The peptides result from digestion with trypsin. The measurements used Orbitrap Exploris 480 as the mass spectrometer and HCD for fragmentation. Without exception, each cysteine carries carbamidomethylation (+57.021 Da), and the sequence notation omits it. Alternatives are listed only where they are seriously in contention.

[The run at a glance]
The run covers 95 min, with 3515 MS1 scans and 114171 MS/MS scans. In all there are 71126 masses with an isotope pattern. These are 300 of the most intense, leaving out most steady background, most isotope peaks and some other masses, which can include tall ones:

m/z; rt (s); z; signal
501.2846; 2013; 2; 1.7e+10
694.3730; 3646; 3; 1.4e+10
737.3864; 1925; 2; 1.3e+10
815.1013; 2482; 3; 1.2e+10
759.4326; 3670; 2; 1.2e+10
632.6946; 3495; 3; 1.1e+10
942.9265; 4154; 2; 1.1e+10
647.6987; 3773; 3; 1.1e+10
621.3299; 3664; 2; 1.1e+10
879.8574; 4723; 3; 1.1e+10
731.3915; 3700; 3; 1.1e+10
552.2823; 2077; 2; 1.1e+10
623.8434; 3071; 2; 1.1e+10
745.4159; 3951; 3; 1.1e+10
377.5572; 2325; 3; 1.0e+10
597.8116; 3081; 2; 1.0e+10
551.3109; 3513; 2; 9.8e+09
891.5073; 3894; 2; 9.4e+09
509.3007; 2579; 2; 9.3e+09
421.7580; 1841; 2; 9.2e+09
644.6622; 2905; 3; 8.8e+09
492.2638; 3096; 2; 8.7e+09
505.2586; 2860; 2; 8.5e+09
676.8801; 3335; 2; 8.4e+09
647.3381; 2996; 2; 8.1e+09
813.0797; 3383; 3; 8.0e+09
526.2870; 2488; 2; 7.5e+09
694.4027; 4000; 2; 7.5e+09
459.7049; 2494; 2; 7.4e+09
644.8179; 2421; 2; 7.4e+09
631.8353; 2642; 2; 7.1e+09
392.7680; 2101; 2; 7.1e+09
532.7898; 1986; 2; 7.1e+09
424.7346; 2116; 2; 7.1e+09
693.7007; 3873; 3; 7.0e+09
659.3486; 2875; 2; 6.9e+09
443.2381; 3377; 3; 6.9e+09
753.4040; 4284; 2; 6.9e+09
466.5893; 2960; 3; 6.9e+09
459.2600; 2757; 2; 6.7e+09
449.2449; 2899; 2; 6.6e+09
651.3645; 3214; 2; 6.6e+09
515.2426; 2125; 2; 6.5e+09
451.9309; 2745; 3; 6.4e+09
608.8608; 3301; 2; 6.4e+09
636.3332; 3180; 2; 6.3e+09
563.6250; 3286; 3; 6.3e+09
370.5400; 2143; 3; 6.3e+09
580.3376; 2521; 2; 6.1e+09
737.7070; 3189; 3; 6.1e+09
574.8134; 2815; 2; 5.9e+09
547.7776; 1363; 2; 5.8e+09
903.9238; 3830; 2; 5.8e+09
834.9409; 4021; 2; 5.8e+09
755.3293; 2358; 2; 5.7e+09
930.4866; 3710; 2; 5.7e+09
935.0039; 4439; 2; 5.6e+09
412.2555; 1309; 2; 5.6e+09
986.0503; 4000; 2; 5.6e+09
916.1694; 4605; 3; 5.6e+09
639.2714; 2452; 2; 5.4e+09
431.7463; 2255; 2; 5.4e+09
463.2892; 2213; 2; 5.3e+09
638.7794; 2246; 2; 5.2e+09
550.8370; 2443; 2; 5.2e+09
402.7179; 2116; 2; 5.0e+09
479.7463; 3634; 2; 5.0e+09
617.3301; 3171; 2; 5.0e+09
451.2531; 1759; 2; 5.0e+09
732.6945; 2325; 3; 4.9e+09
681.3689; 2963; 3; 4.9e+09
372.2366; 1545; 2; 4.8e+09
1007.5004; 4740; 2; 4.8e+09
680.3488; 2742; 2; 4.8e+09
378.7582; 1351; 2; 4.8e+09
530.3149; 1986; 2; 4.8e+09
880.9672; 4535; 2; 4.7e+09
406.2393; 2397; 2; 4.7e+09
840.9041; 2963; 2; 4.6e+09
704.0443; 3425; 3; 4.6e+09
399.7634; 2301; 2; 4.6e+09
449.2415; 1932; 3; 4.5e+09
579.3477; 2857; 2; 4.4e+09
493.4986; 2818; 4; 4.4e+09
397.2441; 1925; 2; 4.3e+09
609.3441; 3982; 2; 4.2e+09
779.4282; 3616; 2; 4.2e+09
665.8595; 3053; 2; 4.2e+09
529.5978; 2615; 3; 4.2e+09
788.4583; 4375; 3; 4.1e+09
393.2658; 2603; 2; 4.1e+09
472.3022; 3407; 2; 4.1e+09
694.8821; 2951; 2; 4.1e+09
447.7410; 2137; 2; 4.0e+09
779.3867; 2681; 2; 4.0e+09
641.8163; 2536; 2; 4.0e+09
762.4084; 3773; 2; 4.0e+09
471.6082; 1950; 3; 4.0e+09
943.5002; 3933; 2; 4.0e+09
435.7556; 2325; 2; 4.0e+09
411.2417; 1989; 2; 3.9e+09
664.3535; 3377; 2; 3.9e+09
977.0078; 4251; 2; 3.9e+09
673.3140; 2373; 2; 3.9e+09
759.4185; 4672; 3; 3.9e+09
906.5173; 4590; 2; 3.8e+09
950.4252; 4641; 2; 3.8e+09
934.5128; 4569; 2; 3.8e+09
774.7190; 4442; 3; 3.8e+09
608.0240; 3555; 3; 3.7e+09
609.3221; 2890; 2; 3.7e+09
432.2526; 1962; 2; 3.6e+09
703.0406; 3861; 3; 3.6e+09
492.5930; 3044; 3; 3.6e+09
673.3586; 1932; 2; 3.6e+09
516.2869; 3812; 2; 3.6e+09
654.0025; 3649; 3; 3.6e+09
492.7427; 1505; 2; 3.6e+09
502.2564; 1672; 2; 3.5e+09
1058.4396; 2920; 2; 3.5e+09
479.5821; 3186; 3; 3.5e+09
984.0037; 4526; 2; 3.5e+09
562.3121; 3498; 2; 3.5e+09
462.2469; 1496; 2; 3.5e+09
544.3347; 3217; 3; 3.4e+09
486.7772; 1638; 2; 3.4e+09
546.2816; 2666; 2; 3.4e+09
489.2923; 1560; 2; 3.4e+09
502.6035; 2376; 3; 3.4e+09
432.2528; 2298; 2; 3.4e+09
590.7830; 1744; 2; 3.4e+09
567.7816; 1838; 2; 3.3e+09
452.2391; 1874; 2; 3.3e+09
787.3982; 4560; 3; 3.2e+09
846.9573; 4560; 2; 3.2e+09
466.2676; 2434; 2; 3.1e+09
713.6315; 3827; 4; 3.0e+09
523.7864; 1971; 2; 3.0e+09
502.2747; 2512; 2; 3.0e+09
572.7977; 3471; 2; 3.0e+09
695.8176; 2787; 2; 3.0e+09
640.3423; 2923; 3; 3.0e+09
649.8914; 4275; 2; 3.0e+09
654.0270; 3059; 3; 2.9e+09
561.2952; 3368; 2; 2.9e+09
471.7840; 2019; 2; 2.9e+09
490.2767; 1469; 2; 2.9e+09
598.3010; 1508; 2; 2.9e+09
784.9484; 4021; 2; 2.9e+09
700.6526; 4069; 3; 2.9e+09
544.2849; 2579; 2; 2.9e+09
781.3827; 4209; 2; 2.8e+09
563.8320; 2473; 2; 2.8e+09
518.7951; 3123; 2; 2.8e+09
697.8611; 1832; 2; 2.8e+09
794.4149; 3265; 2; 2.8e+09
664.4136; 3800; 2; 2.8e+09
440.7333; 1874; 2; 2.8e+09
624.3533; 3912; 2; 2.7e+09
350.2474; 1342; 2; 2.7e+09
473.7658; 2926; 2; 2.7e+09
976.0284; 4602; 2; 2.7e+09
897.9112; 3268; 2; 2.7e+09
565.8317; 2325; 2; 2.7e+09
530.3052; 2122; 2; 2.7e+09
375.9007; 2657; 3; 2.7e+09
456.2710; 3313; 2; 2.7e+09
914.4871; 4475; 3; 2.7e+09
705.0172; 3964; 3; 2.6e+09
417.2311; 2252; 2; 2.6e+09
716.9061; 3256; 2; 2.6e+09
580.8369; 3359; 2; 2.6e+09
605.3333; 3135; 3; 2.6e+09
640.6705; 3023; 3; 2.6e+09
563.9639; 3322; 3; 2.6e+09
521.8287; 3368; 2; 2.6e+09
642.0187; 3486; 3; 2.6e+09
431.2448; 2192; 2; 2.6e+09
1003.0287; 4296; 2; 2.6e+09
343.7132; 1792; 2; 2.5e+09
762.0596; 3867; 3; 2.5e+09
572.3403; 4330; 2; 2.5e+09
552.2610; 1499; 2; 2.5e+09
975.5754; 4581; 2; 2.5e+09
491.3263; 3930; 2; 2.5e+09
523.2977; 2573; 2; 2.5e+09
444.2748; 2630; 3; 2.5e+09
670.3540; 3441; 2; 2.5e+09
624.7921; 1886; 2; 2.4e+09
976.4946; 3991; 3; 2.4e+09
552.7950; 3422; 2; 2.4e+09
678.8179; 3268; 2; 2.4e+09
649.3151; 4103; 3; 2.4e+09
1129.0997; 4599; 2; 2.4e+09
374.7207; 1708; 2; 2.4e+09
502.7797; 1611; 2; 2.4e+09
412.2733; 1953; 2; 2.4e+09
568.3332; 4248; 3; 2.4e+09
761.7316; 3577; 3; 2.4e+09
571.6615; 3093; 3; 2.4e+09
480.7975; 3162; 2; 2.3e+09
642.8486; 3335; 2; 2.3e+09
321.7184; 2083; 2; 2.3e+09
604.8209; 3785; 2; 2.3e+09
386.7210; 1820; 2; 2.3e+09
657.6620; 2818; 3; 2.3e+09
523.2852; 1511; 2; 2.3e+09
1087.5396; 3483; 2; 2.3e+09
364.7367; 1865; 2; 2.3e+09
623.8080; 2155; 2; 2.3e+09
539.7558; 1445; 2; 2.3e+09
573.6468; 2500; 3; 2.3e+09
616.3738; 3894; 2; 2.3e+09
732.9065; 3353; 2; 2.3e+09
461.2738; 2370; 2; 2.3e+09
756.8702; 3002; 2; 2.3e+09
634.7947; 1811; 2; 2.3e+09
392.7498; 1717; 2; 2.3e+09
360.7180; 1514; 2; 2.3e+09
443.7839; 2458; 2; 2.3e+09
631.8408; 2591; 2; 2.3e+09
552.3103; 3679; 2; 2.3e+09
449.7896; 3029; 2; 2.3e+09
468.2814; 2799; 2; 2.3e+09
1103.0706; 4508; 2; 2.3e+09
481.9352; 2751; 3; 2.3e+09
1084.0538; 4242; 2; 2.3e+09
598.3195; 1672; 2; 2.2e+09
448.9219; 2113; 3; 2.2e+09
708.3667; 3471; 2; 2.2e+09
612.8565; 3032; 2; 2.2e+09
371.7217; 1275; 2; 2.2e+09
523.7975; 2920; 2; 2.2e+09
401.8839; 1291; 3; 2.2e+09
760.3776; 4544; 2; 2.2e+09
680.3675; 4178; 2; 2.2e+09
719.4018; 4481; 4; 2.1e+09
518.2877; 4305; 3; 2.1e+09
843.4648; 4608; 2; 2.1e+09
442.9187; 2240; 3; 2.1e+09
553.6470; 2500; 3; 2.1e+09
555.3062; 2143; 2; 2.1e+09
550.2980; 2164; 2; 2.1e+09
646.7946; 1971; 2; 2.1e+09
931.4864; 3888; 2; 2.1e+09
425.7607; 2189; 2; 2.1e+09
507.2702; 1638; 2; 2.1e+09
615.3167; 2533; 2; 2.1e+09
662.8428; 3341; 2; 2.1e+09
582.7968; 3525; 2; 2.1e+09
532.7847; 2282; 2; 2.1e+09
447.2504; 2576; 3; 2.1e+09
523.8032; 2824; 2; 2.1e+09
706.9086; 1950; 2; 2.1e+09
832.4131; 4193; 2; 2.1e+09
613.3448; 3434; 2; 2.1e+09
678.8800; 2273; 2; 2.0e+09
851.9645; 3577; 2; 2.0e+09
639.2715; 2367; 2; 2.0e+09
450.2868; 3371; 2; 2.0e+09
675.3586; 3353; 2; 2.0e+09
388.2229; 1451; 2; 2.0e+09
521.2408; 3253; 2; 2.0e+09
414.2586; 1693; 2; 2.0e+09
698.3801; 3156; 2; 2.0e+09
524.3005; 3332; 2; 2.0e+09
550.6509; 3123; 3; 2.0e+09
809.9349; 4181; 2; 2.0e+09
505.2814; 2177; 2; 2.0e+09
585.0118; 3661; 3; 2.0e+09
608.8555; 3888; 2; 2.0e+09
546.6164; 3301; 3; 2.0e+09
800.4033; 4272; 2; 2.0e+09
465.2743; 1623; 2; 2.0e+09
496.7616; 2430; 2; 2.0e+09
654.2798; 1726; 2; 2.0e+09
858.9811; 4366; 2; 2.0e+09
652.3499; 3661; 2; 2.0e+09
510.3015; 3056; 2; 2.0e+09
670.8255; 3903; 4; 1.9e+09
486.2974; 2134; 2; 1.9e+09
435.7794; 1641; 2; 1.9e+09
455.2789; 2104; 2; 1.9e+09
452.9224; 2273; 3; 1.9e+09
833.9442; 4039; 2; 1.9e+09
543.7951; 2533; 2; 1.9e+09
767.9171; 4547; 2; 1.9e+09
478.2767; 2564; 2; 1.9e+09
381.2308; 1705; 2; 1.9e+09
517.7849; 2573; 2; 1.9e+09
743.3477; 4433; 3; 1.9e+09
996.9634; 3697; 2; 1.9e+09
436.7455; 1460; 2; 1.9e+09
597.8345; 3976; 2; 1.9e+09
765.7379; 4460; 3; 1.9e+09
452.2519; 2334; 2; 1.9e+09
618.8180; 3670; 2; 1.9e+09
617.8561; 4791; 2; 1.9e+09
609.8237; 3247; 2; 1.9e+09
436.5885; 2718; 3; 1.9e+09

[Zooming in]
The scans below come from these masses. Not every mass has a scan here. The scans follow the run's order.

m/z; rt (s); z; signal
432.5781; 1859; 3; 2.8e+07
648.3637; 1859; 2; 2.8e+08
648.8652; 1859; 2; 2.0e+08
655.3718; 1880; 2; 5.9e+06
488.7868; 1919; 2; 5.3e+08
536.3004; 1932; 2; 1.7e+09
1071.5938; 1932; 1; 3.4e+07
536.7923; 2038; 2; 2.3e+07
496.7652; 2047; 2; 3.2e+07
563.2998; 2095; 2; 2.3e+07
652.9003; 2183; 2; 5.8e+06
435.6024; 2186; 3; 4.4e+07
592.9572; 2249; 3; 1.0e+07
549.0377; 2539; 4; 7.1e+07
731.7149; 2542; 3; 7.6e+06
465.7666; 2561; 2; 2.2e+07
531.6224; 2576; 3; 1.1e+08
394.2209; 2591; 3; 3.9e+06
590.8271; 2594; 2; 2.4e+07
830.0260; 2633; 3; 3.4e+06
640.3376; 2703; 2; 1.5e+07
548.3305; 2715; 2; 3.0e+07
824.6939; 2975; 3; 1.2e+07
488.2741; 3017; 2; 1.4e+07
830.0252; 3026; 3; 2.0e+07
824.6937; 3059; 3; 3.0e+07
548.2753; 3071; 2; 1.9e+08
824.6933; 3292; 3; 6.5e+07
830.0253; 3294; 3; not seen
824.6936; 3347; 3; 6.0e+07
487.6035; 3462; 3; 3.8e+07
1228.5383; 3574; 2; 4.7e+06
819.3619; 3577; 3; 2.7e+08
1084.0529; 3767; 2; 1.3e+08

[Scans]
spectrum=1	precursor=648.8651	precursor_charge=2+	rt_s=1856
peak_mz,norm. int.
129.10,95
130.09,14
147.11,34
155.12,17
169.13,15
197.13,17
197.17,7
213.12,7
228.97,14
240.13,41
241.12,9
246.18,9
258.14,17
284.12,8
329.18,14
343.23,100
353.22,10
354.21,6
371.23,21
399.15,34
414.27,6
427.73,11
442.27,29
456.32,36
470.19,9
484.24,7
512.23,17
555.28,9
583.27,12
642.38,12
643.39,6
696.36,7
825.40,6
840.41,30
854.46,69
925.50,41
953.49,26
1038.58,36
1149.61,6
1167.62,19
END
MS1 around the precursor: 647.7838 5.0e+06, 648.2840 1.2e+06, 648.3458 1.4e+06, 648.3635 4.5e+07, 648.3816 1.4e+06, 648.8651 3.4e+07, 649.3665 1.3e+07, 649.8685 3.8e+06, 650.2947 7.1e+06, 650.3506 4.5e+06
Plausible peptides:
1. KEIAPDADIPVK as its M+1 isotope, probability 99%
Assignments: {"147.11": "y1", "246.18": "y2", "343.23": "y3", "456.32": "y4", "642.38": "y6", "854.46": "y8", "427.73": "y8(2+)", "925.50": "y9", "1038.58": "y10", "1167.62": "y11", "258.14": "b2", "371.23": "b3", "442.27": "b4", "840.41": "b8", "953.49": "b9", "1149.61": "b11", "129.10": "y1-H2O", "130.09": "y1-NH3", "240.13": "b2-H2O", "241.12": "b2-NH3", "353.22": "b3-H2O", "414.27": "a4", "169.13": "int(PV-CO)", "197.13": "int(PV)", "284.12": "int(APD)", "399.15": "int(PDAD)", "512.23": "int(PDADI)"}

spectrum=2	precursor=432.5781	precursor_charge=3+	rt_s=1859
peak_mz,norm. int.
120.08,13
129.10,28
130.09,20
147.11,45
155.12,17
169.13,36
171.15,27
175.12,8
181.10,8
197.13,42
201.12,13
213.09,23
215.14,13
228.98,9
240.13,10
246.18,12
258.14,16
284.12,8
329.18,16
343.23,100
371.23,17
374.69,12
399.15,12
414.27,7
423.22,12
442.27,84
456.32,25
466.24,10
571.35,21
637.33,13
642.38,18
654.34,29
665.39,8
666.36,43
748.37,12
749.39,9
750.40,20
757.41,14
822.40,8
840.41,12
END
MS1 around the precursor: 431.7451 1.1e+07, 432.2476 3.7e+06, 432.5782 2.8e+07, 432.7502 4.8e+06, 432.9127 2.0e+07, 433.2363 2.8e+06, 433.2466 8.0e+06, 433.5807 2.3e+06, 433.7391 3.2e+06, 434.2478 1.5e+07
Plausible peptides:
1. KEIAPDADIPVK, probability 99%
Assignments: {"147.11": "y1", "246.18": "y2", "343.23": "y3", "456.32": "y4", "571.35": "y5", "642.38": "y6", "757.41": "y7", "258.14": "b2", "371.23": "b3", "442.27": "b4", "654.34": "b6", "840.41": "b8", "129.10": "y1-H2O", "130.09": "y1-NH3", "240.13": "b2-H2O", "822.40": "b8-H2O", "414.27": "a4", "169.13": "int(PV-CO)", "197.13": "int(PV)", "213.09": "int(PD)", "284.12": "int(APD)", "399.15": "int(PDAD)"}

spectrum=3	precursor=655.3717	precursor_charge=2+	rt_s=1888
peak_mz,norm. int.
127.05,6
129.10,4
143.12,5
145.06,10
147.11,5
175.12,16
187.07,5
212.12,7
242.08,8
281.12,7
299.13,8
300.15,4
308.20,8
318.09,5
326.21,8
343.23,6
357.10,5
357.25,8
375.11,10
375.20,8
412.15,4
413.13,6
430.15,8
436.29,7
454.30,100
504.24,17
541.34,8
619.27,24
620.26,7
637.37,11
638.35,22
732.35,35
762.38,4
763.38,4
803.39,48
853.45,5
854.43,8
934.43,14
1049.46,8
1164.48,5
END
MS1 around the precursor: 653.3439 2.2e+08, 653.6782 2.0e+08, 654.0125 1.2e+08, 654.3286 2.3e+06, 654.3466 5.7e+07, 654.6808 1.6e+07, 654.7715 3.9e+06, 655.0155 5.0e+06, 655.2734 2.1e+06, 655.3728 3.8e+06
Plausible peptides:
1. K(me)EIAPDADIPVK, probability 30%
Assignments: {"147.11": "y1", "343.23": "y3", "854.43": "b8", "129.10": "y1-H2O", "326.21": "y3-NH3", "357.25": "a3"}

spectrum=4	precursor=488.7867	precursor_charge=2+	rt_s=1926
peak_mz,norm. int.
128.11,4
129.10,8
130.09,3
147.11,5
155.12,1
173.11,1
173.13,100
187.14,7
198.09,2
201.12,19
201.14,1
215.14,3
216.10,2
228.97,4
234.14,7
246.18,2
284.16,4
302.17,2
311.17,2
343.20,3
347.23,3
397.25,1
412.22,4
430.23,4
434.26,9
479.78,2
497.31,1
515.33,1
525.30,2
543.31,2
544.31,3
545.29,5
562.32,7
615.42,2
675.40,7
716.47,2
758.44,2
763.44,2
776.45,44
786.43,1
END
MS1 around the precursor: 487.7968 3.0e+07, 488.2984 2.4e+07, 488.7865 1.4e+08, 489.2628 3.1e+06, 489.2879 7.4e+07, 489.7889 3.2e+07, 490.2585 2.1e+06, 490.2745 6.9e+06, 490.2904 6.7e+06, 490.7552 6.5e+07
Plausible peptides:
1. TVTLQSLSK, probability 99%
Assignments: {"147.11": "y1", "234.14": "y2", "347.23": "y3", "434.26": "y4", "562.32": "y5", "675.40": "y6", "776.45": "y7", "201.12": "b2", "302.17": "b3", "543.31": "b5", "129.10": "y1-H2O", "130.09": "y1-NH3", "544.31": "y5-H2O", "545.29": "y5-NH3", "758.44": "y7-H2O", "284.16": "b3-H2O", "397.25": "b4-H2O", "525.30": "b5-H2O", "173.13": "a2", "479.78": "prec-H2O(2+)", "187.14": "int(TL-CO)", "198.09": "int(QS-H2O)", "215.14": "int(TL)", "216.10": "int(QS)", "343.20": "int(TLQ)", "430.23": "int(TLQS)"}

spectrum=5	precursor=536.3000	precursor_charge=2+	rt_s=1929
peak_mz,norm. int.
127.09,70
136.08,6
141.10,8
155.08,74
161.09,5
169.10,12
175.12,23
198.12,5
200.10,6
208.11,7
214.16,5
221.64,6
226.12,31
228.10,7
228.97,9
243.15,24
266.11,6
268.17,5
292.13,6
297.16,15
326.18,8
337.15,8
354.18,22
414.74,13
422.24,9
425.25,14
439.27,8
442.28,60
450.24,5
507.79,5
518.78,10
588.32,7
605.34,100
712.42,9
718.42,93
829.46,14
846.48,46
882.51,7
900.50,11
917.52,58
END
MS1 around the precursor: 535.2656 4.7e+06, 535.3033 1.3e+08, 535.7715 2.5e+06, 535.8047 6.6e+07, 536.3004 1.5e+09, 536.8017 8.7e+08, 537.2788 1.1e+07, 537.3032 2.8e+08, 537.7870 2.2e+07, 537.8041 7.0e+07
Plausible peptides:
1. GPAQIYPAVR, probability 99%
Assignments: {"175.12": "y1", "442.28": "y4", "605.34": "y5", "718.42": "y6", "846.48": "y7", "917.52": "y8", "507.79": "y9(2+)", "155.08": "b2", "226.12": "b3", "354.18": "b4", "425.25": "y4-NH3", "588.32": "y5-NH3", "829.46": "y7-NH3", "900.50": "y8-NH3", "208.11": "b3-H2O", "337.15": "b4-NH3", "450.24": "b5-NH3", "127.09": "a2", "198.12": "a3", "326.18": "a4", "141.10": "int(PA-CO)", "169.10": "int(PA)", "200.10": "int(AQ)", "268.17": "int(PAV)", "297.16": "int(PAQ)", "136.08": "imm Y"}

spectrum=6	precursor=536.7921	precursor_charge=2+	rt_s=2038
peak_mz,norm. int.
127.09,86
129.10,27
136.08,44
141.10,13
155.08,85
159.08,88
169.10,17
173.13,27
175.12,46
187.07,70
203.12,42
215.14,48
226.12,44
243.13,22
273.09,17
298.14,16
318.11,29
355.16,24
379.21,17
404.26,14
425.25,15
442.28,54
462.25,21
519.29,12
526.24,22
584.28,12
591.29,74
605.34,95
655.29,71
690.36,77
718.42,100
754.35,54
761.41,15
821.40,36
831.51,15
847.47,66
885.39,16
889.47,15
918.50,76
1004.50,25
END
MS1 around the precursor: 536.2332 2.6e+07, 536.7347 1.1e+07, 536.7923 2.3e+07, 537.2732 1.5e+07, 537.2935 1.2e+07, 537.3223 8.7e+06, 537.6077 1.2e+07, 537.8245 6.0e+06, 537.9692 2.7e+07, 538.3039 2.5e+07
Compared with scan 5, this peptide measures about 0.98 Da heavier. Shared peaks include that scan's b2, b3, y1, y4, y5 and y6. Moved by the same mass: scan 5's b4 to 355.16, y7 to 847.47, y8 to 918.50.
Plausible peptides:
1. GPAQ(deam)IYPAVR, probability 99%
Assignments: {"175.12": "y1", "442.28": "y4", "605.34": "y5", "718.42": "y6", "847.47": "y7", "918.50": "y8", "155.08": "b2", "226.12": "b3", "355.16": "b4", "425.25": "y4-NH3", "127.09": "a2", "141.10": "int(PA-CO)", "169.10": "int(PA)", "215.14": "int(Q(deam)I-CO)", "243.13": "int(Q(deam)I)", "298.14": "int(PAQ(deam))", "136.08": "imm Y"}

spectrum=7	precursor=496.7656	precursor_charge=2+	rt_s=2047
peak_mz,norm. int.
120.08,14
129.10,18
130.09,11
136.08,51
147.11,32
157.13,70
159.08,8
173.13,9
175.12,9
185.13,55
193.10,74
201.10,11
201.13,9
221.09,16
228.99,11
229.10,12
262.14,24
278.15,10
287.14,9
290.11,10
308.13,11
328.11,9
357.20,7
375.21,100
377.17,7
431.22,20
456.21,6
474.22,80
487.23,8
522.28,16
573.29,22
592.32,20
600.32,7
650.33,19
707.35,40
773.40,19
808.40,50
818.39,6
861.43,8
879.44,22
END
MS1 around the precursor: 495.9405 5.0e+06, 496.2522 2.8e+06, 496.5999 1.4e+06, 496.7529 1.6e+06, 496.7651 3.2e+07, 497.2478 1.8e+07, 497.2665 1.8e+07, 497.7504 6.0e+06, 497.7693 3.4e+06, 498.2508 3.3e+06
Plausible peptides:
1. LATGGAFPMK, probability 99%
Assignments: {"147.11": "y1", "278.15": "y2", "375.21": "y3", "522.28": "y4", "650.33": "y6", "707.35": "y7", "808.40": "y8", "879.44": "y9", "185.13": "b2", "129.10": "y1-H2O", "130.09": "y1-NH3", "357.20": "y3-H2O", "861.43": "y9-H2O", "431.22": "y9-H2O(2+)", "600.32": "b7-H2O", "157.13": "a2", "159.08": "int(TG)", "201.10": "int(PM-CO)", "229.10": "int(PM)", "287.14": "int(ATGG)", "120.08": "imm F"}

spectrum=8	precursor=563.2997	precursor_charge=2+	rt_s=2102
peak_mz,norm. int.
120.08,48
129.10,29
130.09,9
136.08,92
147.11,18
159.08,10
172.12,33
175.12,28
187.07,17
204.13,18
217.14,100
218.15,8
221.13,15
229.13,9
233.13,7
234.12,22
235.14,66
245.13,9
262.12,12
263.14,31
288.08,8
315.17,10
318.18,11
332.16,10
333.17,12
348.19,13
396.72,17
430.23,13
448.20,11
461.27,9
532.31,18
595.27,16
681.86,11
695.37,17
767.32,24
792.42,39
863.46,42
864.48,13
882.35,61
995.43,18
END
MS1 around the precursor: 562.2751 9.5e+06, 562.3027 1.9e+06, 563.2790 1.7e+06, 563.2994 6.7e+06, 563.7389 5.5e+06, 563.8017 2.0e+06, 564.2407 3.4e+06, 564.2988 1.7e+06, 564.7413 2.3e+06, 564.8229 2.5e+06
Plausible peptides:
1. YVAPYALSGGK, probability 99%
Assignments: {"147.11": "y1", "204.13": "y2", "348.19": "y4", "461.27": "y5", "532.31": "y6", "695.37": "y7", "792.42": "y8", "396.72": "y8(2+)", "863.46": "y9", "263.14": "b2", "129.10": "y1-H2O", "130.09": "y1-NH3", "235.14": "a2", "315.17": "int(LSGG)", "332.16": "int(APY)", "136.08": "imm Y"}

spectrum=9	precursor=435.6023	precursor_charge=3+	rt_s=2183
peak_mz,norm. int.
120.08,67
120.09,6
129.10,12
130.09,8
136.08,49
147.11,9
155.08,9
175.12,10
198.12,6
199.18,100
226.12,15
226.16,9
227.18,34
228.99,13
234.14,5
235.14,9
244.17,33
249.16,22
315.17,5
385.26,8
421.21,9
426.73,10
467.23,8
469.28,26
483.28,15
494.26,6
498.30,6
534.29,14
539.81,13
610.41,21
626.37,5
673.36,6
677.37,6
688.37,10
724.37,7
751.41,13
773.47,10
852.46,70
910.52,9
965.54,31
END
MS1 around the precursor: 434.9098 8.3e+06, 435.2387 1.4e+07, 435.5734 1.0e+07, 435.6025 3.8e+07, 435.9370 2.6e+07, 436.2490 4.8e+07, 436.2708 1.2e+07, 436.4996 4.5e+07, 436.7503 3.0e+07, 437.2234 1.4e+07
Plausible peptides:
1. LLIITTRPYSK, probability 99%
Assignments: {"147.11": "y1", "234.14": "y2", "494.26": "y4", "751.41": "y6", "852.46": "y7", "426.73": "y7(2+)", "965.54": "y8", "483.28": "y8(2+)", "539.81": "y9(2+)", "227.18": "b2", "129.10": "y1-H2O", "130.09": "y1-NH3", "199.18": "a2", "136.08": "imm Y"}
Probable second peptide in the scan: LYLNSLQHYPKPLR [z=4] - y1 175.12, y3 385.26, y5 610.41, y6 773.47, y7 910.52

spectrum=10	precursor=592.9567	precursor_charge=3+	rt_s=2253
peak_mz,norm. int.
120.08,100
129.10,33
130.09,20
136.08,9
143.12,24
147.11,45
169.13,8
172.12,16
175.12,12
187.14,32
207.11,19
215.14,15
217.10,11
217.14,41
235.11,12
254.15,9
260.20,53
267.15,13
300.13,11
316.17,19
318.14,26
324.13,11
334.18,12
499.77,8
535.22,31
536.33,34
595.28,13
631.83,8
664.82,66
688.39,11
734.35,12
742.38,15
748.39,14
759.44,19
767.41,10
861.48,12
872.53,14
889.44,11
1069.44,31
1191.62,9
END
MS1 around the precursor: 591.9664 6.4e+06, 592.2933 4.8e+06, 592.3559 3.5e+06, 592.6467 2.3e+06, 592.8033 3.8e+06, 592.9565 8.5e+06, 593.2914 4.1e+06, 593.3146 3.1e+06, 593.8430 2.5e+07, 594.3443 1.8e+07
Plausible peptides:
1. FSTIPPREN(deam)GGNMDIK, probability 85%
Assignments: {"147.11": "y1", "260.20": "y2", "734.35": "y7", "664.82": "y12(2+)", "235.11": "b2", "129.10": "y1-H2O", "130.09": "y1-NH3", "217.10": "b2-H2O", "318.14": "b3-H2O", "207.11": "a2", "187.14": "int(TI-CO)", "215.14": "int(TI)", "595.28": "int(PPREN(deam))", "120.08": "imm F"}

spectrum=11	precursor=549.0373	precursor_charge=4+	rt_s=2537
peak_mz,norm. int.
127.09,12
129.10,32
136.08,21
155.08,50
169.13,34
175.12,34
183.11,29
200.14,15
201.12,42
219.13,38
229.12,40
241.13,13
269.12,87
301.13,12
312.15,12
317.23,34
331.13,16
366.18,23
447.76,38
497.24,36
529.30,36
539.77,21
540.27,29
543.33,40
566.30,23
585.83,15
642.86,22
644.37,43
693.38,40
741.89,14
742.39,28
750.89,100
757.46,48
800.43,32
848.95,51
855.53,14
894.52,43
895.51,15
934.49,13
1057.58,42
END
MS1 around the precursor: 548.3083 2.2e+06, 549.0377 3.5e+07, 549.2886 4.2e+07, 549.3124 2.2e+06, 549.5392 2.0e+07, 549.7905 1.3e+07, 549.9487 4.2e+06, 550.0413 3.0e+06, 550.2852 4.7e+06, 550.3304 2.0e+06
Plausible peptides:
1. IDPGNPVDTNIYHLTPEK(me)R, probability 85%
Assignments: {"175.12": "y1", "317.23": "y2", "543.33": "y4", "644.37": "y5", "757.46": "y6", "894.52": "y7", "447.76": "y7(2+)", "1057.58": "y8", "529.30": "y8(2+)", "585.83": "y9(2+)", "642.86": "y10(2+)", "693.38": "y11(2+)", "750.89": "y12(2+)", "800.43": "y13(2+)", "848.95": "y14(2+)", "566.30": "y14(3+)", "934.49": "y16(2+)", "229.12": "b2", "497.24": "b5", "741.89": "y12-H2O(2+)", "742.39": "y12-NH3(2+)", "201.12": "a2", "127.09": "int(PG-CO)", "155.08": "int(PG)", "269.12": "int(PGN)", "301.13": "int(YH)", "312.15": "int(PVD)", "331.13": "int(DTN)", "366.18": "int(PGNP)", "136.08": "imm Y"}

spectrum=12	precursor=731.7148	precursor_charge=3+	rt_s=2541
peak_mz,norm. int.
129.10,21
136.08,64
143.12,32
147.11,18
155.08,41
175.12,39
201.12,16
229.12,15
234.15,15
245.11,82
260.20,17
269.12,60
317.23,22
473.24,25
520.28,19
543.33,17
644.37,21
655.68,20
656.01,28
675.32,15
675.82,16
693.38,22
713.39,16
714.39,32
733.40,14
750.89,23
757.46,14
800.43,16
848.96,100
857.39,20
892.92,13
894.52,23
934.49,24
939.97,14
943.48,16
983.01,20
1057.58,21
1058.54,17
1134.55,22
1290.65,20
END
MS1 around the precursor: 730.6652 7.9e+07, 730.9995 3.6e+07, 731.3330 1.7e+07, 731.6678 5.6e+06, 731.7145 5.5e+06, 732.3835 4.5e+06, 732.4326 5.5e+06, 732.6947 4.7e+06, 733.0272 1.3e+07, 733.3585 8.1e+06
The same neutral mass as scan 11, in a different charge state and at about the same time. Shared peaks include that scan's y6, y7, y8, y11(2+), y12(2+), y13(2+), y14(2+) and y16(2+).
Plausible peptides:
1. IDPGNPVDTNIYHLTPEK(me)R, probability 85%
Assignments: {"175.12": "y1", "317.23": "y2", "543.33": "y4", "644.37": "y5", "757.46": "y6", "894.52": "y7", "1057.58": "y8", "693.38": "y11(2+)", "750.89": "y12(2+)", "800.43": "y13(2+)", "848.96": "y14(2+)", "934.49": "y16(2+)", "983.01": "y17(2+)", "655.68": "y17(3+)", "229.12": "b2", "201.12": "a2", "155.08": "int(PG)", "269.12": "int(PGN)", "136.08": "imm Y", "656.01": "y17(3+) M+1"}

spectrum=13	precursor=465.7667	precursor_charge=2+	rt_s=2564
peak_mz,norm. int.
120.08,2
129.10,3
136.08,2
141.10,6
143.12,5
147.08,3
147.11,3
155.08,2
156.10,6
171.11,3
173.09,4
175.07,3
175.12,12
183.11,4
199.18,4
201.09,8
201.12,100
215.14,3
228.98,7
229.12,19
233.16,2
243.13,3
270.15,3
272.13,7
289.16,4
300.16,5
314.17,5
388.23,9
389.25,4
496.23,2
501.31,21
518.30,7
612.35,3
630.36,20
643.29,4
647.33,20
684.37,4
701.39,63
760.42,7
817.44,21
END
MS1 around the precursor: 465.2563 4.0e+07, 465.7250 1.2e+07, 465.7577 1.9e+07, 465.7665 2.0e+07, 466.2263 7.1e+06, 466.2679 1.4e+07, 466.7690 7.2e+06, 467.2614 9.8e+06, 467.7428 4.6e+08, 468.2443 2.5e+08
Plausible peptides:
1. LGIEELTR, probability 95%
Assignments: {"175.12": "y1", "389.25": "y3", "518.30": "y4", "647.33": "y5", "760.42": "y6", "817.44": "y7", "171.11": "b2", "143.12": "a2"}

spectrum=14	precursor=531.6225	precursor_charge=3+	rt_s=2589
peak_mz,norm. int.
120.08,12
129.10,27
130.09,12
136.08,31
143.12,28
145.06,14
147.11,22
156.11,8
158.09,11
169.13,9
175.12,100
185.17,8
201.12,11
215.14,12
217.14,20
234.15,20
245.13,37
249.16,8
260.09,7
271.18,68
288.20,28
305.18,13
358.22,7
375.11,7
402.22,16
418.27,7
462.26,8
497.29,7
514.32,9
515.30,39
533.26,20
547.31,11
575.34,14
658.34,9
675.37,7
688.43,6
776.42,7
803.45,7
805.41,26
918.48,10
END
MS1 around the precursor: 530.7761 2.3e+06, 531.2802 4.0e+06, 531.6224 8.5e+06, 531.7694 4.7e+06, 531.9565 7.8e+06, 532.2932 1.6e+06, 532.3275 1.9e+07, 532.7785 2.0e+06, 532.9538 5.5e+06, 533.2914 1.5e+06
Plausible peptides: unidentified

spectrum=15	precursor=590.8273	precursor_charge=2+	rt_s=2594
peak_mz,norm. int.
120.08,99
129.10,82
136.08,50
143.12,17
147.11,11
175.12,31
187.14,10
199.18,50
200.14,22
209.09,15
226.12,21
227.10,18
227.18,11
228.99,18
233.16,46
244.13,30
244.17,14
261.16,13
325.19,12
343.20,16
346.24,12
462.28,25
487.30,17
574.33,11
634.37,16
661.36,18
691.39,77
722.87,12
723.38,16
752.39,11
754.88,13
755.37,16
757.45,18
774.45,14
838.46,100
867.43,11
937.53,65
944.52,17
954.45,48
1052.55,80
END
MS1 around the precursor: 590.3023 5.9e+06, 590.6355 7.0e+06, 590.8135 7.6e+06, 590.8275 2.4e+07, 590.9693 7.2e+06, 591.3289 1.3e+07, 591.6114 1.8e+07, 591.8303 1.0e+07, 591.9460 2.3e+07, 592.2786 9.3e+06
Plausible peptides:
1. KDVFGFVVNR, probability 99%
Assignments: {"175.12": "y1", "487.30": "y4", "634.37": "y5", "691.39": "y6", "838.46": "y7", "937.53": "y8", "1052.55": "y9", "244.13": "b2", "343.20": "b3", "226.12": "b2-H2O", "227.10": "b2-NH3", "325.19": "b3-H2O", "120.08": "imm F"}

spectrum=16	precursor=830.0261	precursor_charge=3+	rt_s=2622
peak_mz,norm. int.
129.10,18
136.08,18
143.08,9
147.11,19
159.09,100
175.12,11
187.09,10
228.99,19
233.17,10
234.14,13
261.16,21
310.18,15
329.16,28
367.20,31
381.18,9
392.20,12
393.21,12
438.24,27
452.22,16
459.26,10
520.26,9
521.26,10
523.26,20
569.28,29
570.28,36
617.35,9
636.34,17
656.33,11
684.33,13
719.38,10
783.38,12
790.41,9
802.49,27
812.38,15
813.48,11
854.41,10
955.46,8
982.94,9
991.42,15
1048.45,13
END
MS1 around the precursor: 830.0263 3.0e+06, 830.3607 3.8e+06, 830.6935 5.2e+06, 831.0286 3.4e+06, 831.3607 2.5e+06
Plausible peptides:
1. AAWMMDREPNSDETAM(ox)LAAM(ox)SK, probability 99%
Assignments: {"147.11": "y1", "234.14": "y2", "381.18": "y3", "452.22": "y4", "523.26": "y5", "636.34": "y6", "783.38": "y7", "854.41": "y8", "955.46": "y9", "143.08": "b2", "329.16": "b3", "991.42": "b8", "129.10": "y1-H2O", "459.26": "y5-CH4SO", "719.38": "y7-CH4SO", "790.41": "y8-CH4SO", "159.09": "imm W"}

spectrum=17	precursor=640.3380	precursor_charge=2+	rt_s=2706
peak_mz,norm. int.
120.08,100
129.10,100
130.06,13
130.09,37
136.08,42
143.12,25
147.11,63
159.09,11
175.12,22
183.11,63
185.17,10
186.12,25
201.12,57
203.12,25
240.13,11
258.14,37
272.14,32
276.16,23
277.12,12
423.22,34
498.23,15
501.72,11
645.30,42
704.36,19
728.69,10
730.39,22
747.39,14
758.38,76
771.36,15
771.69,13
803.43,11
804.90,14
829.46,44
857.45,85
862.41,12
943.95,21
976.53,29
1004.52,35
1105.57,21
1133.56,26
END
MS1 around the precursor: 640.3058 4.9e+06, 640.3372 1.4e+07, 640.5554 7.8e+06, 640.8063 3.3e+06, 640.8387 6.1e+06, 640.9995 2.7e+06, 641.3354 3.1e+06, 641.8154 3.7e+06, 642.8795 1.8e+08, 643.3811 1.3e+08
Plausible peptides:
1. RDPEFLVFEK, probability 99%
Assignments: {"147.11": "y1", "276.16": "y2", "423.22": "y3", "272.14": "b2", "498.23": "b4", "645.30": "b5", "758.38": "b6", "857.45": "b7", "1004.52": "b8", "1133.56": "b9", "129.10": "y1-H2O", "130.09": "y1-NH3", "258.14": "y2-H2O", "730.39": "a6", "829.46": "a7", "976.53": "a8", "1105.57": "a9", "120.08": "imm F"}

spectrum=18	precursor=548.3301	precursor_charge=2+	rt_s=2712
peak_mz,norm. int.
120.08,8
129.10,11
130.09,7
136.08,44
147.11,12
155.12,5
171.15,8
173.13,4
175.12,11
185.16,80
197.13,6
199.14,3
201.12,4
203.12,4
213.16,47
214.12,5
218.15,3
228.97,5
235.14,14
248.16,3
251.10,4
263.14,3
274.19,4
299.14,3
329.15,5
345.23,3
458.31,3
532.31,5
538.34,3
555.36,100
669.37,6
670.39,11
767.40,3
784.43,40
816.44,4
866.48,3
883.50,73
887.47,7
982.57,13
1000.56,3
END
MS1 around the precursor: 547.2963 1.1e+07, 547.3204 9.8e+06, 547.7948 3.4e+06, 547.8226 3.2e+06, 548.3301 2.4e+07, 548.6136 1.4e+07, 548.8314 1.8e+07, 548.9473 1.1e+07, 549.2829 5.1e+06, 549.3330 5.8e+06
Plausible peptides:
1. IVVNDPLAVR, probability 99%
Assignments: {"175.12": "y1", "274.19": "y2", "345.23": "y3", "458.31": "y4", "555.36": "y5", "670.39": "y6", "784.43": "y7", "883.50": "y8", "982.57": "y9", "213.16": "b2", "538.34": "y5-NH3", "767.40": "y7-NH3", "866.48": "y8-NH3", "185.16": "a2", "171.15": "int(VV-CO)", "199.14": "int(VV)", "214.12": "int(VN)", "329.15": "int(VND)"}

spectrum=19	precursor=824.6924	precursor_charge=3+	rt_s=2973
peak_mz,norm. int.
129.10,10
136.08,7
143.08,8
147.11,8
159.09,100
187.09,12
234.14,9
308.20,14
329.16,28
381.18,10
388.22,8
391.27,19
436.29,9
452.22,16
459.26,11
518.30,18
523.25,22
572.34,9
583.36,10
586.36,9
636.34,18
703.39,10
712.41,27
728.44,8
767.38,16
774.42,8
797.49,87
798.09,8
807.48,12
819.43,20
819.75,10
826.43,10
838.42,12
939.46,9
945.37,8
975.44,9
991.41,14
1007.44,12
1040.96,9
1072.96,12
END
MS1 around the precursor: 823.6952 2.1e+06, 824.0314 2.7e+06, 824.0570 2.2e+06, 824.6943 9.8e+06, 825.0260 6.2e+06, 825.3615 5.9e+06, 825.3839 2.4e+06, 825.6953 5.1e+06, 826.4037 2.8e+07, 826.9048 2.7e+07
Compared with scan 16, the neutral mass is about 16.00 Da lighter. Shared peaks include scan 16's b3, b8, y1, y2, y3, y4, y5 and y6. Moved by the same mass: scan 16's y7 to 767.38, y8 to 838.42, y9 to 939.46.
Plausible peptides:
1. AAWMMDREPNSDETAMLAAM(ox)SK, probability 99%
Assignments: {"147.11": "y1", "234.14": "y2", "381.18": "y3", "452.22": "y4", "523.25": "y5", "636.34": "y6", "767.38": "y7", "838.42": "y8", "939.46": "y9", "143.08": "b2", "329.16": "b3", "991.41": "b8", "129.10": "y1-H2O", "388.22": "y4-CH4SO", "459.26": "y5-CH4SO", "572.34": "y6-CH4SO", "774.42": "y8-CH4SO", "159.09": "imm W"}

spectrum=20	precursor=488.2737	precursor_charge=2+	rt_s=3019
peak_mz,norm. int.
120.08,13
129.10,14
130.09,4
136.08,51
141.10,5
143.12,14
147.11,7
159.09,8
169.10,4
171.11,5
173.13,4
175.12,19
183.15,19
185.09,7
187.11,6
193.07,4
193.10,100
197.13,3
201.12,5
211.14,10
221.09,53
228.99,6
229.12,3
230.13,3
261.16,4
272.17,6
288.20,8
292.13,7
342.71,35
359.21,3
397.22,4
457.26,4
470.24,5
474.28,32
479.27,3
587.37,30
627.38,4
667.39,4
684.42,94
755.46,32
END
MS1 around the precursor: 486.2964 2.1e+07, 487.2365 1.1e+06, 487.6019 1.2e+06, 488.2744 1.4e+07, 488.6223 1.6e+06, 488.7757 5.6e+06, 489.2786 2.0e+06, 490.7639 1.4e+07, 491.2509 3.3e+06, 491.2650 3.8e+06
Plausible peptides:
1. GYAPLWIR, probability 99%
Assignments: {"175.12": "y1", "288.20": "y2", "474.28": "y3", "587.37": "y4", "684.42": "y5", "342.71": "y5(2+)", "755.46": "y6", "221.09": "b2", "292.13": "b3", "457.26": "y3-NH3", "667.39": "y5-NH3", "193.10": "a2", "479.27": "prec-H2O(2+)", "141.10": "int(AP-CO)", "169.10": "int(AP)", "183.15": "int(PL-CO)", "211.14": "int(PL)", "397.22": "int(PLW)", "136.08": "imm Y", "159.09": "imm W"}

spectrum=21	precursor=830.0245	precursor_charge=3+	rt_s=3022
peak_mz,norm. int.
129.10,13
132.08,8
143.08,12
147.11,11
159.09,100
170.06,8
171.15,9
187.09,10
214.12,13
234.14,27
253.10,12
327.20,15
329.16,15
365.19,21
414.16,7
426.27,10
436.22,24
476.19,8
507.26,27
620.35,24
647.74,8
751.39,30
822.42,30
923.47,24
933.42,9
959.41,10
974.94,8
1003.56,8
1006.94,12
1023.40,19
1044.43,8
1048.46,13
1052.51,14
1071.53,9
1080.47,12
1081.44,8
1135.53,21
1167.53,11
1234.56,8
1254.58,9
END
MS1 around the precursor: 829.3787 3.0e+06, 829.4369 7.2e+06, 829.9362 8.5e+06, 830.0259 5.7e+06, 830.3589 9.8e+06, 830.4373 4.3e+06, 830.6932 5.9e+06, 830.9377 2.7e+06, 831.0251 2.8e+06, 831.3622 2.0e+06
Same precursor as scan 16, but 7 min later. A modification may sit on another residue here, which would move the fragments between the two sites. Recurring here: scan 16's b2, b3, y1 and y2.
Plausible peptides:
1. AAWM(ox)M(ox)DREPNSDETAMLAAMSK, probability 99%
Assignments: {"147.11": "y1", "234.14": "y2", "365.19": "y3", "436.22": "y4", "507.26": "y5", "620.35": "y6", "751.39": "y7", "822.42": "y8", "923.47": "y9", "1052.51": "y10", "1167.53": "y11", "1254.58": "y12", "933.42": "y17(2+)", "1006.94": "y18(2+)", "1080.47": "y19(2+)", "143.08": "b2", "329.16": "b3", "476.19": "b4", "1023.40": "b8", "129.10": "y1-H2O", "974.94": "y18-CH4SO(2+)", "1048.46": "y19-CH4SO(2+)", "959.41": "b8-CH4SO", "414.16": "int(PNSD)", "159.09": "imm W"}

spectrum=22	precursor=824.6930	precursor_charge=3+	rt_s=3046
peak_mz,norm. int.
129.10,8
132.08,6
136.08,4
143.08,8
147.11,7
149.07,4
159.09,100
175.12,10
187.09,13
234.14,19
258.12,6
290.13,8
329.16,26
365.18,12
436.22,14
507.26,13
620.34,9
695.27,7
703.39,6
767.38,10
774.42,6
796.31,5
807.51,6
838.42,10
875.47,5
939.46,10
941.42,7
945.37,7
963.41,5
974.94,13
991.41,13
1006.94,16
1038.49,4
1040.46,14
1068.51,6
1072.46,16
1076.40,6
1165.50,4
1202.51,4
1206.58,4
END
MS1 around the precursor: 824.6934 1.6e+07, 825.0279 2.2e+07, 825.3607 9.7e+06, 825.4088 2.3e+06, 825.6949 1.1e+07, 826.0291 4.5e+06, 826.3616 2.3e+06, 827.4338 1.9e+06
Same precursor as scan 19. A modification may sit on another residue here, which would move the fragments between the two sites. The peaks in common include that scan's b2, b3, b8, y1, y2, y7, y8 and y9.
Plausible peptides:
1. AAWMMDREPNSDETAM(ox)LAAMSK, probability 99%
Assignments: {"147.11": "y1", "234.14": "y2", "365.18": "y3", "436.22": "y4", "507.26": "y5", "620.34": "y6", "767.38": "y7", "838.42": "y8", "939.46": "y9", "1068.51": "y10", "941.42": "y17(2+)", "1006.94": "y18(2+)", "1072.46": "y19(2+)", "1165.50": "y20(2+)", "143.08": "b2", "329.16": "b3", "991.41": "b8", "1202.51": "b10", "129.10": "y1-H2O", "974.94": "y18-CH4SO(2+)", "1040.46": "y19-CH4SO(2+)", "963.41": "a8", "258.12": "int(AW)", "159.09": "imm W"}

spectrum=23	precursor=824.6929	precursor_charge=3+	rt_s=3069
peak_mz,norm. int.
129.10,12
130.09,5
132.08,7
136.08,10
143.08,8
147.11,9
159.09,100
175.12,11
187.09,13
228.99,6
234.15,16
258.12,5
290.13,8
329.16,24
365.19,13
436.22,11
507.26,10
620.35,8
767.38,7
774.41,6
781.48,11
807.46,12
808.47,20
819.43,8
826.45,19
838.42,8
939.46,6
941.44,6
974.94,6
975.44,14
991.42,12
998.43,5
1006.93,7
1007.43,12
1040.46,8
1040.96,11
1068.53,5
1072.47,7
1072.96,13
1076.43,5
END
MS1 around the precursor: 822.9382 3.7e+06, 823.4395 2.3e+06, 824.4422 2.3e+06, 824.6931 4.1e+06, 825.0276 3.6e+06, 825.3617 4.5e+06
Same precursor as scan 22 and at about the same time. The peaks in common include scan 22's y4, y5, y6, y7, y8, y9, y18(2+) and y19(2+).
Plausible peptides:
1. AAWMMDREPNSDETAM(ox)LAAMSK, probability 99%
Assignments: {"147.11": "y1", "234.15": "y2", "365.19": "y3", "436.22": "y4", "507.26": "y5", "620.35": "y6", "767.38": "y7", "838.42": "y8", "939.46": "y9", "1006.93": "y18(2+)", "1072.47": "y19(2+)", "143.08": "b2", "329.16": "b3", "991.42": "b8", "129.10": "y1-H2O", "130.09": "y1-NH3", "774.41": "y8-CH4SO", "974.94": "y18-CH4SO(2+)", "998.43": "y18-NH3(2+)", "1040.46": "y19-CH4SO(2+)", "258.12": "int(AW)", "159.09": "imm W", "975.44": "y18-CH4SO(2+) M+1", "1007.43": "y18(2+) M+1", "1040.96": "y19-CH4SO(2+) M+1"}

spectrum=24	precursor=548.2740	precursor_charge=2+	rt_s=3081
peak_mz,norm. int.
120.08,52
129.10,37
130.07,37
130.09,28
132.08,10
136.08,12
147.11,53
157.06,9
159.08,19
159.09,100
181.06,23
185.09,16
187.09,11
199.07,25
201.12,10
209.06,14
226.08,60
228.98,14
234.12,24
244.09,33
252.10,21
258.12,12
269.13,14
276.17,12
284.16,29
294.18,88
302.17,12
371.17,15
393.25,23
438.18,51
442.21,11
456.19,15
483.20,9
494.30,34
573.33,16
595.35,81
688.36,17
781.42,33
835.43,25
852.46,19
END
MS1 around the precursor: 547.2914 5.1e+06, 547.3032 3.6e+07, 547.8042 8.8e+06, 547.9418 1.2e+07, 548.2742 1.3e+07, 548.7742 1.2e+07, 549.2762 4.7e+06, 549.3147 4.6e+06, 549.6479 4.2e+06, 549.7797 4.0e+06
Plausible peptides:
1. ENAWTTVFK, probability 90%
Assignments: {"147.11": "y1", "294.18": "y2", "393.25": "y3", "494.30": "y4", "595.35": "y5", "781.42": "y6", "852.46": "y7", "244.09": "b2", "129.10": "y1-H2O", "130.09": "y1-NH3", "276.17": "y2-H2O", "835.43": "y7-NH3", "226.08": "b2-H2O", "483.20": "b4-H2O", "201.12": "int(TV)", "258.12": "int(AW)", "284.16": "int(TTV-H2O)", "302.17": "int(TTV)", "120.08": "imm F", "159.09": "imm W"}

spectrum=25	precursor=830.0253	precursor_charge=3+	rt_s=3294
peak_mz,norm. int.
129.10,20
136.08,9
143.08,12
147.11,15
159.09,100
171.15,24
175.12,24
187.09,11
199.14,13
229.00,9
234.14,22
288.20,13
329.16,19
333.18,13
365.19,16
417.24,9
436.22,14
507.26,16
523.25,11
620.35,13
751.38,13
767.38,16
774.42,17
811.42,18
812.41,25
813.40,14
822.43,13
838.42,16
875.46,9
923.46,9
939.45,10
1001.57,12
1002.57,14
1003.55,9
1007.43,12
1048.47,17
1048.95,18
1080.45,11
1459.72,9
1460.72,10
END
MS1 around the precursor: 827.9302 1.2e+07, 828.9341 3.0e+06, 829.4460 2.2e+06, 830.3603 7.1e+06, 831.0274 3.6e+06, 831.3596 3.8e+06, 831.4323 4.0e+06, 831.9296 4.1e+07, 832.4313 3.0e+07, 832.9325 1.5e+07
The same precursor as scan 16, but 11 min later. A modification may sit on another residue here, which would move the fragments between the two sites. The peaks in common include scan 16's b2, b3, y1 and y2.
Plausible peptides:
1. AAWM(ox)M(ox)DREPNSDETAMLAAMSK, probability 70%
2. AAWMM(ox)DREPNSDETAM(ox)LAAMSK, probability 20%
3. AAWM(ox)MDREPNSDETAM(ox)LAAMSK, probability 10%
Assignments (first sequence): {"147.11": "y1", "234.14": "y2", "365.19": "y3", "436.22": "y4", "507.26": "y5", "620.35": "y6", "751.38": "y7", "822.43": "y8", "923.46": "y9", "1080.45": "y19(2+)", "143.08": "b2", "329.16": "b3", "129.10": "y1-H2O", "159.09": "imm W"}

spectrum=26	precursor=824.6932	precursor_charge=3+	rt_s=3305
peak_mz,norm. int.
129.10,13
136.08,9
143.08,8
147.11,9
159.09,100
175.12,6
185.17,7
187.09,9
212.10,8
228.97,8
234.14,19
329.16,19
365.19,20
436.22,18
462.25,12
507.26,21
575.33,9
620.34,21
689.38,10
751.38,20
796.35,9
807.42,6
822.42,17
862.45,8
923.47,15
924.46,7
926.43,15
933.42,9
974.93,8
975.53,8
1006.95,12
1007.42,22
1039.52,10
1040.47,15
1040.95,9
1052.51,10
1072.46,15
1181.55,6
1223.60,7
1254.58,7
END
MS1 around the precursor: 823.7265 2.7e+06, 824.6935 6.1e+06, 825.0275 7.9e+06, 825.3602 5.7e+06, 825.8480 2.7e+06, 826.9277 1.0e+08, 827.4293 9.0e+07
Same precursor as scan 22, but 4 min later. A modification may sit on another residue here, which would move the fragments between the two sites. Shared peaks include scan 22's b3, y1, y2, y3, y4, y5, y6 and y19(2+).
Plausible peptides:
1. AAWMM(ox)DREPNSDETAMLAAMSK, probability 90%
2. AAWM(ox)MDREPNSDETAMLAAMSK, probability 10%
Assignments (first sequence): {"147.11": "y1", "234.14": "y2", "365.19": "y3", "436.22": "y4", "507.26": "y5", "620.34": "y6", "751.38": "y7", "822.42": "y8", "923.47": "y9", "1052.51": "y10", "1254.58": "y12", "933.42": "y17(2+)", "1072.46": "y19(2+)", "143.08": "b2", "329.16": "b3", "129.10": "y1-H2O", "1040.47": "b9-CH4SO", "212.10": "int(PN)", "159.09": "imm W"}

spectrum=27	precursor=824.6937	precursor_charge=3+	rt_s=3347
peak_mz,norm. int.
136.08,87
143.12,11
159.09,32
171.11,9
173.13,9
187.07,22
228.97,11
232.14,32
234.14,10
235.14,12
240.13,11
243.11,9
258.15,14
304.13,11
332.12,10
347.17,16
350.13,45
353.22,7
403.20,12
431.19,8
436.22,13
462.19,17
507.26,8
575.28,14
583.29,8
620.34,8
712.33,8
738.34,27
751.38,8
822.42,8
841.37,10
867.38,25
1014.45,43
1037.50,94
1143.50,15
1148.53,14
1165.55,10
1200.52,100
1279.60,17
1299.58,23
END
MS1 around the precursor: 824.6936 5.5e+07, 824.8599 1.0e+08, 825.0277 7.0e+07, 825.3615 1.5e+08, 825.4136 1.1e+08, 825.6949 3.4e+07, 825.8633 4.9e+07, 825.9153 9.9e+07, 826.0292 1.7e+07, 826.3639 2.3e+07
Plausible peptides:
1. AAWMM(ox)DREPNSDETAMLAAMSK, probability 45%
2. AAWM(ox)MDREPNSDETAMLAAMSK, probability 45%
Assignments (first sequence): {"234.14": "y2", "436.22": "y4", "507.26": "y5", "620.34": "y6", "751.38": "y7", "822.42": "y8", "403.20": "y8-NH3(2+)", "159.09": "imm W"}
Probable second peptide in the scan: EGYVGEFEYIDDGR [z=2] - b2 187.07, y2 232.14, y3 347.17, b3 350.13, y4 462.19, y5 575.28, y6 738.34, y7 867.38, y8 1014.45, y9 1143.50, y10 1200.52, y11 1299.58

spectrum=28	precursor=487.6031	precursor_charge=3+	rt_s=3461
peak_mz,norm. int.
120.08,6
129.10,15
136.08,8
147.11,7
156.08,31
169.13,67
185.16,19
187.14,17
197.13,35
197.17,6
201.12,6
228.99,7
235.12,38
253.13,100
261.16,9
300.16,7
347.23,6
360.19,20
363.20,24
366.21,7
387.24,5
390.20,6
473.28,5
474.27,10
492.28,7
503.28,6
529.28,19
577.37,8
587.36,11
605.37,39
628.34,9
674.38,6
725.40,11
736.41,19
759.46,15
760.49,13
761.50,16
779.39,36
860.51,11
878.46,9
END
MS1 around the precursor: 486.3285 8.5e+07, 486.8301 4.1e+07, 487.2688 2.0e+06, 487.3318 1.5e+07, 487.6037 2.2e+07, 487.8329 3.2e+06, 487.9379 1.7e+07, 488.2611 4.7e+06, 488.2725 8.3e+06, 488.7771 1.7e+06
Plausible peptides:
1. KYISLMPVYLPH, probability 99%
Assignments: {"156.08": "y1", "253.13": "y2", "366.21": "y3", "529.28": "y4", "628.34": "y5", "725.40": "y6", "363.20": "y6(2+)", "492.28": "b4", "605.37": "b5", "736.41": "b6", "235.12": "y2-H2O", "387.24": "b3-H2O", "474.27": "b4-H2O", "587.36": "b5-H2O", "360.19": "b6-NH3(2+)", "577.37": "a5", "169.13": "int(PV-CO)", "197.13": "int(PV)", "201.12": "int(IS)", "136.08": "imm Y"}

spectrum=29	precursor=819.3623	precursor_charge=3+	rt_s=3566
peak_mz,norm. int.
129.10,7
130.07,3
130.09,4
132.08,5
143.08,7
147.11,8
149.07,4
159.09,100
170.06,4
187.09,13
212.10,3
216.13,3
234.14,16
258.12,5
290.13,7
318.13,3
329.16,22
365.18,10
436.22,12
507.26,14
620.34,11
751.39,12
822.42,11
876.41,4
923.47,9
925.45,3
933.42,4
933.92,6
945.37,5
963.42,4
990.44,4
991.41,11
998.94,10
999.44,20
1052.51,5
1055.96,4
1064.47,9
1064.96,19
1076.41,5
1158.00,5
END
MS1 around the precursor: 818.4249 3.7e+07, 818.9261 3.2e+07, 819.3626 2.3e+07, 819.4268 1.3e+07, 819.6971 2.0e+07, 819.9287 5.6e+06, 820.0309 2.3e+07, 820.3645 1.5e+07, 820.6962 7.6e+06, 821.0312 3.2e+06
Relative to scan 19, the neutral mass is about 15.99 Da lighter. The peaks in common include scan 19's b2, b3, b8, y1 and y2. Moved by the same mass: that scan's y3 to 365.18, y4 to 436.22, y5 to 507.26, y6 to 620.34, y7 to 751.39.
Plausible peptides:
1. AAWMMDREPNSDETAMLAAMSK, probability 99%
Assignments: {"147.11": "y1", "234.14": "y2", "365.18": "y3", "436.22": "y4", "507.26": "y5", "620.34": "y6", "751.39": "y7", "822.42": "y8", "923.47": "y9", "1052.51": "y10", "933.42": "y17(2+)", "998.94": "y18(2+)", "143.08": "b2", "329.16": "b3", "991.41": "b8", "129.10": "y1-H2O", "130.09": "y1-NH3", "216.13": "y2-H2O", "990.44": "y18-NH3(2+)", "963.42": "a8", "212.10": "int(PN)", "258.12": "int(AW)", "290.13": "int(WM-CO)", "318.13": "int(WM)", "159.09": "imm W", "933.92": "y17(2+) M+1", "999.44": "y18(2+) M+1"}

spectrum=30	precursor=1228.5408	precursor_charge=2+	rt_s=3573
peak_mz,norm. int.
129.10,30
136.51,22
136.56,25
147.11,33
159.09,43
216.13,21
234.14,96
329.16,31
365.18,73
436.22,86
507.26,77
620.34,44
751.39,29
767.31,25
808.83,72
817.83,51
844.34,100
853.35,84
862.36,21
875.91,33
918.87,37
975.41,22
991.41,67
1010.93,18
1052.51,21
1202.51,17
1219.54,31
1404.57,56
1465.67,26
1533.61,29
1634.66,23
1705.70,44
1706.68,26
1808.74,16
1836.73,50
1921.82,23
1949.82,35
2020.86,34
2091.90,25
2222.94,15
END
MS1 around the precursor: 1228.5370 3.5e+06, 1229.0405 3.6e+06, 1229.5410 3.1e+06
The same neutral mass as scan 29, at another charge and at about the same time. Recurring here: that scan's y1, y2, y3, y4, y5, y6, y7 and y10.
Plausible peptides:
1. AAWMMDREPNSDETAMLAAMSK, probability 99%
Assignments: {"147.11": "y1", "234.14": "y2", "365.18": "y3", "436.22": "y4", "507.26": "y5", "620.34": "y6", "751.39": "y7", "1052.51": "y10", "1465.67": "y14", "875.91": "y16(2+)", "329.16": "b3", "991.41": "b8", "1202.51": "b10", "1404.57": "b12", "1533.61": "b13", "767.31": "b13(2+)", "1634.66": "b14", "817.83": "b14(2+)", "1705.70": "b15", "853.35": "b15(2+)", "1836.73": "b16", "918.87": "b16(2+)", "1949.82": "b17", "975.41": "b17(2+)", "2020.86": "b18", "1010.93": "b18(2+)", "2091.90": "b19", "2222.94": "b20", "129.10": "y1-H2O", "216.13": "y2-H2O", "808.83": "b14-H2O(2+)", "1808.74": "a16", "1921.82": "a17", "1219.54": "prec-H2O(2+)", "159.09": "imm W"}

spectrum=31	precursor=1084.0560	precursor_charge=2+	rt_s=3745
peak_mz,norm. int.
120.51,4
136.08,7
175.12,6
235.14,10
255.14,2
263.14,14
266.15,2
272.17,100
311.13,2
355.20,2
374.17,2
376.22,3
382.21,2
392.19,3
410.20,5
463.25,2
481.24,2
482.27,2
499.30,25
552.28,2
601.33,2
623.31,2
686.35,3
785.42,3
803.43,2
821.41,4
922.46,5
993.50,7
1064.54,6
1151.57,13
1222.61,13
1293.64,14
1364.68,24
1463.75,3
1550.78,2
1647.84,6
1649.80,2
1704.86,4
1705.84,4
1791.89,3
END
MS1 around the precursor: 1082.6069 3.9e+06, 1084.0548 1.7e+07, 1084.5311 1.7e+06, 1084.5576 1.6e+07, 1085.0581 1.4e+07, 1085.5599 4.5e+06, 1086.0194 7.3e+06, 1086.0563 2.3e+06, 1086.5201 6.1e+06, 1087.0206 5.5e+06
Plausible peptides:
1. VYLSGPSVAAASAATGYITDPR, probability 99%
Assignments: {"175.12": "y1", "272.17": "y2", "601.33": "y5", "821.41": "y7", "922.46": "y8", "993.50": "y9", "1064.54": "y10", "1151.57": "y11", "1222.61": "y12", "1293.64": "y13", "1364.68": "y14", "1463.75": "y15", "1550.78": "y16", "1647.84": "y17", "1704.86": "y18", "1791.89": "y19", "263.14": "b2", "376.22": "b3", "803.43": "b8", "255.14": "y2-NH3", "686.35": "b7-H2O", "785.42": "b8-H2O", "235.14": "a2", "355.20": "int(LSGP)", "136.08": "imm Y"}

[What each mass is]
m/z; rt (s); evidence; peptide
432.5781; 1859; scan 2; KEIAPDADIPVK
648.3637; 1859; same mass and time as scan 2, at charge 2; KEIAPDADIPVK
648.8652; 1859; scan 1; KEIAPDADIPVK as its M+1 isotope
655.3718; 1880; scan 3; K(me)EIAPDADIPVK (only a guess)
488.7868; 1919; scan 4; TVTLQSLSK
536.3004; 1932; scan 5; GPAQIYPAVR
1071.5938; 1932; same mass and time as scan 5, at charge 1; GPAQIYPAVR
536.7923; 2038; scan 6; GPAQ(deam)IYPAVR
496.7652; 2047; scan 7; LATGGAFPMK
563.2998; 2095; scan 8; YVAPYALSGGK
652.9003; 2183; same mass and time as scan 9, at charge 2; LLIITTRPYSK
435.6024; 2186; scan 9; LLIITTRPYSK
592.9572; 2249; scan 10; FSTIPPREN(deam)GGNMDIK
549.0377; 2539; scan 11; IDPGNPVDTNIYHLTPEK(me)R
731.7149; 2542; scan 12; IDPGNPVDTNIYHLTPEK(me)R
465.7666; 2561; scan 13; LGIEELTR
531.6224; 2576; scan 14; unknown
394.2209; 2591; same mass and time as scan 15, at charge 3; KDVFGFVVNR
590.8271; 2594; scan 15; KDVFGFVVNR
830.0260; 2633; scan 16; AAWMMDREPNSDETAM(ox)LAAM(ox)SK
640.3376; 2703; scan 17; RDPEFLVFEK
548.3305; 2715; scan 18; IVVNDPLAVR
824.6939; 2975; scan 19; AAWMMDREPNSDETAMLAAM(ox)SK
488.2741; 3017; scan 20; GYAPLWIR
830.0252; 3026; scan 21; AAWM(ox)M(ox)DREPNSDETAMLAAMSK
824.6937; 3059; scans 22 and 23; AAWMMDREPNSDETAM(ox)LAAMSK
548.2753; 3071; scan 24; ENAWTTVFK
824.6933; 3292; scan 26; AAWMM(ox)DREPNSDETAMLAAMSK (site uncertain)
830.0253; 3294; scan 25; AAWM(ox)M(ox)DREPNSDETAMLAAMSK (site uncertain)
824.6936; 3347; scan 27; AAWMM(ox)DREPNSDETAMLAAMSK (site uncertain)
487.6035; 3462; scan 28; KYISLMPVYLPH
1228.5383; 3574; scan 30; AAWMMDREPNSDETAMLAAMSK
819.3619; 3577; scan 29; AAWMMDREPNSDETAMLAAMSK
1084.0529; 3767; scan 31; VYLSGPSVAAASAATGYITDPR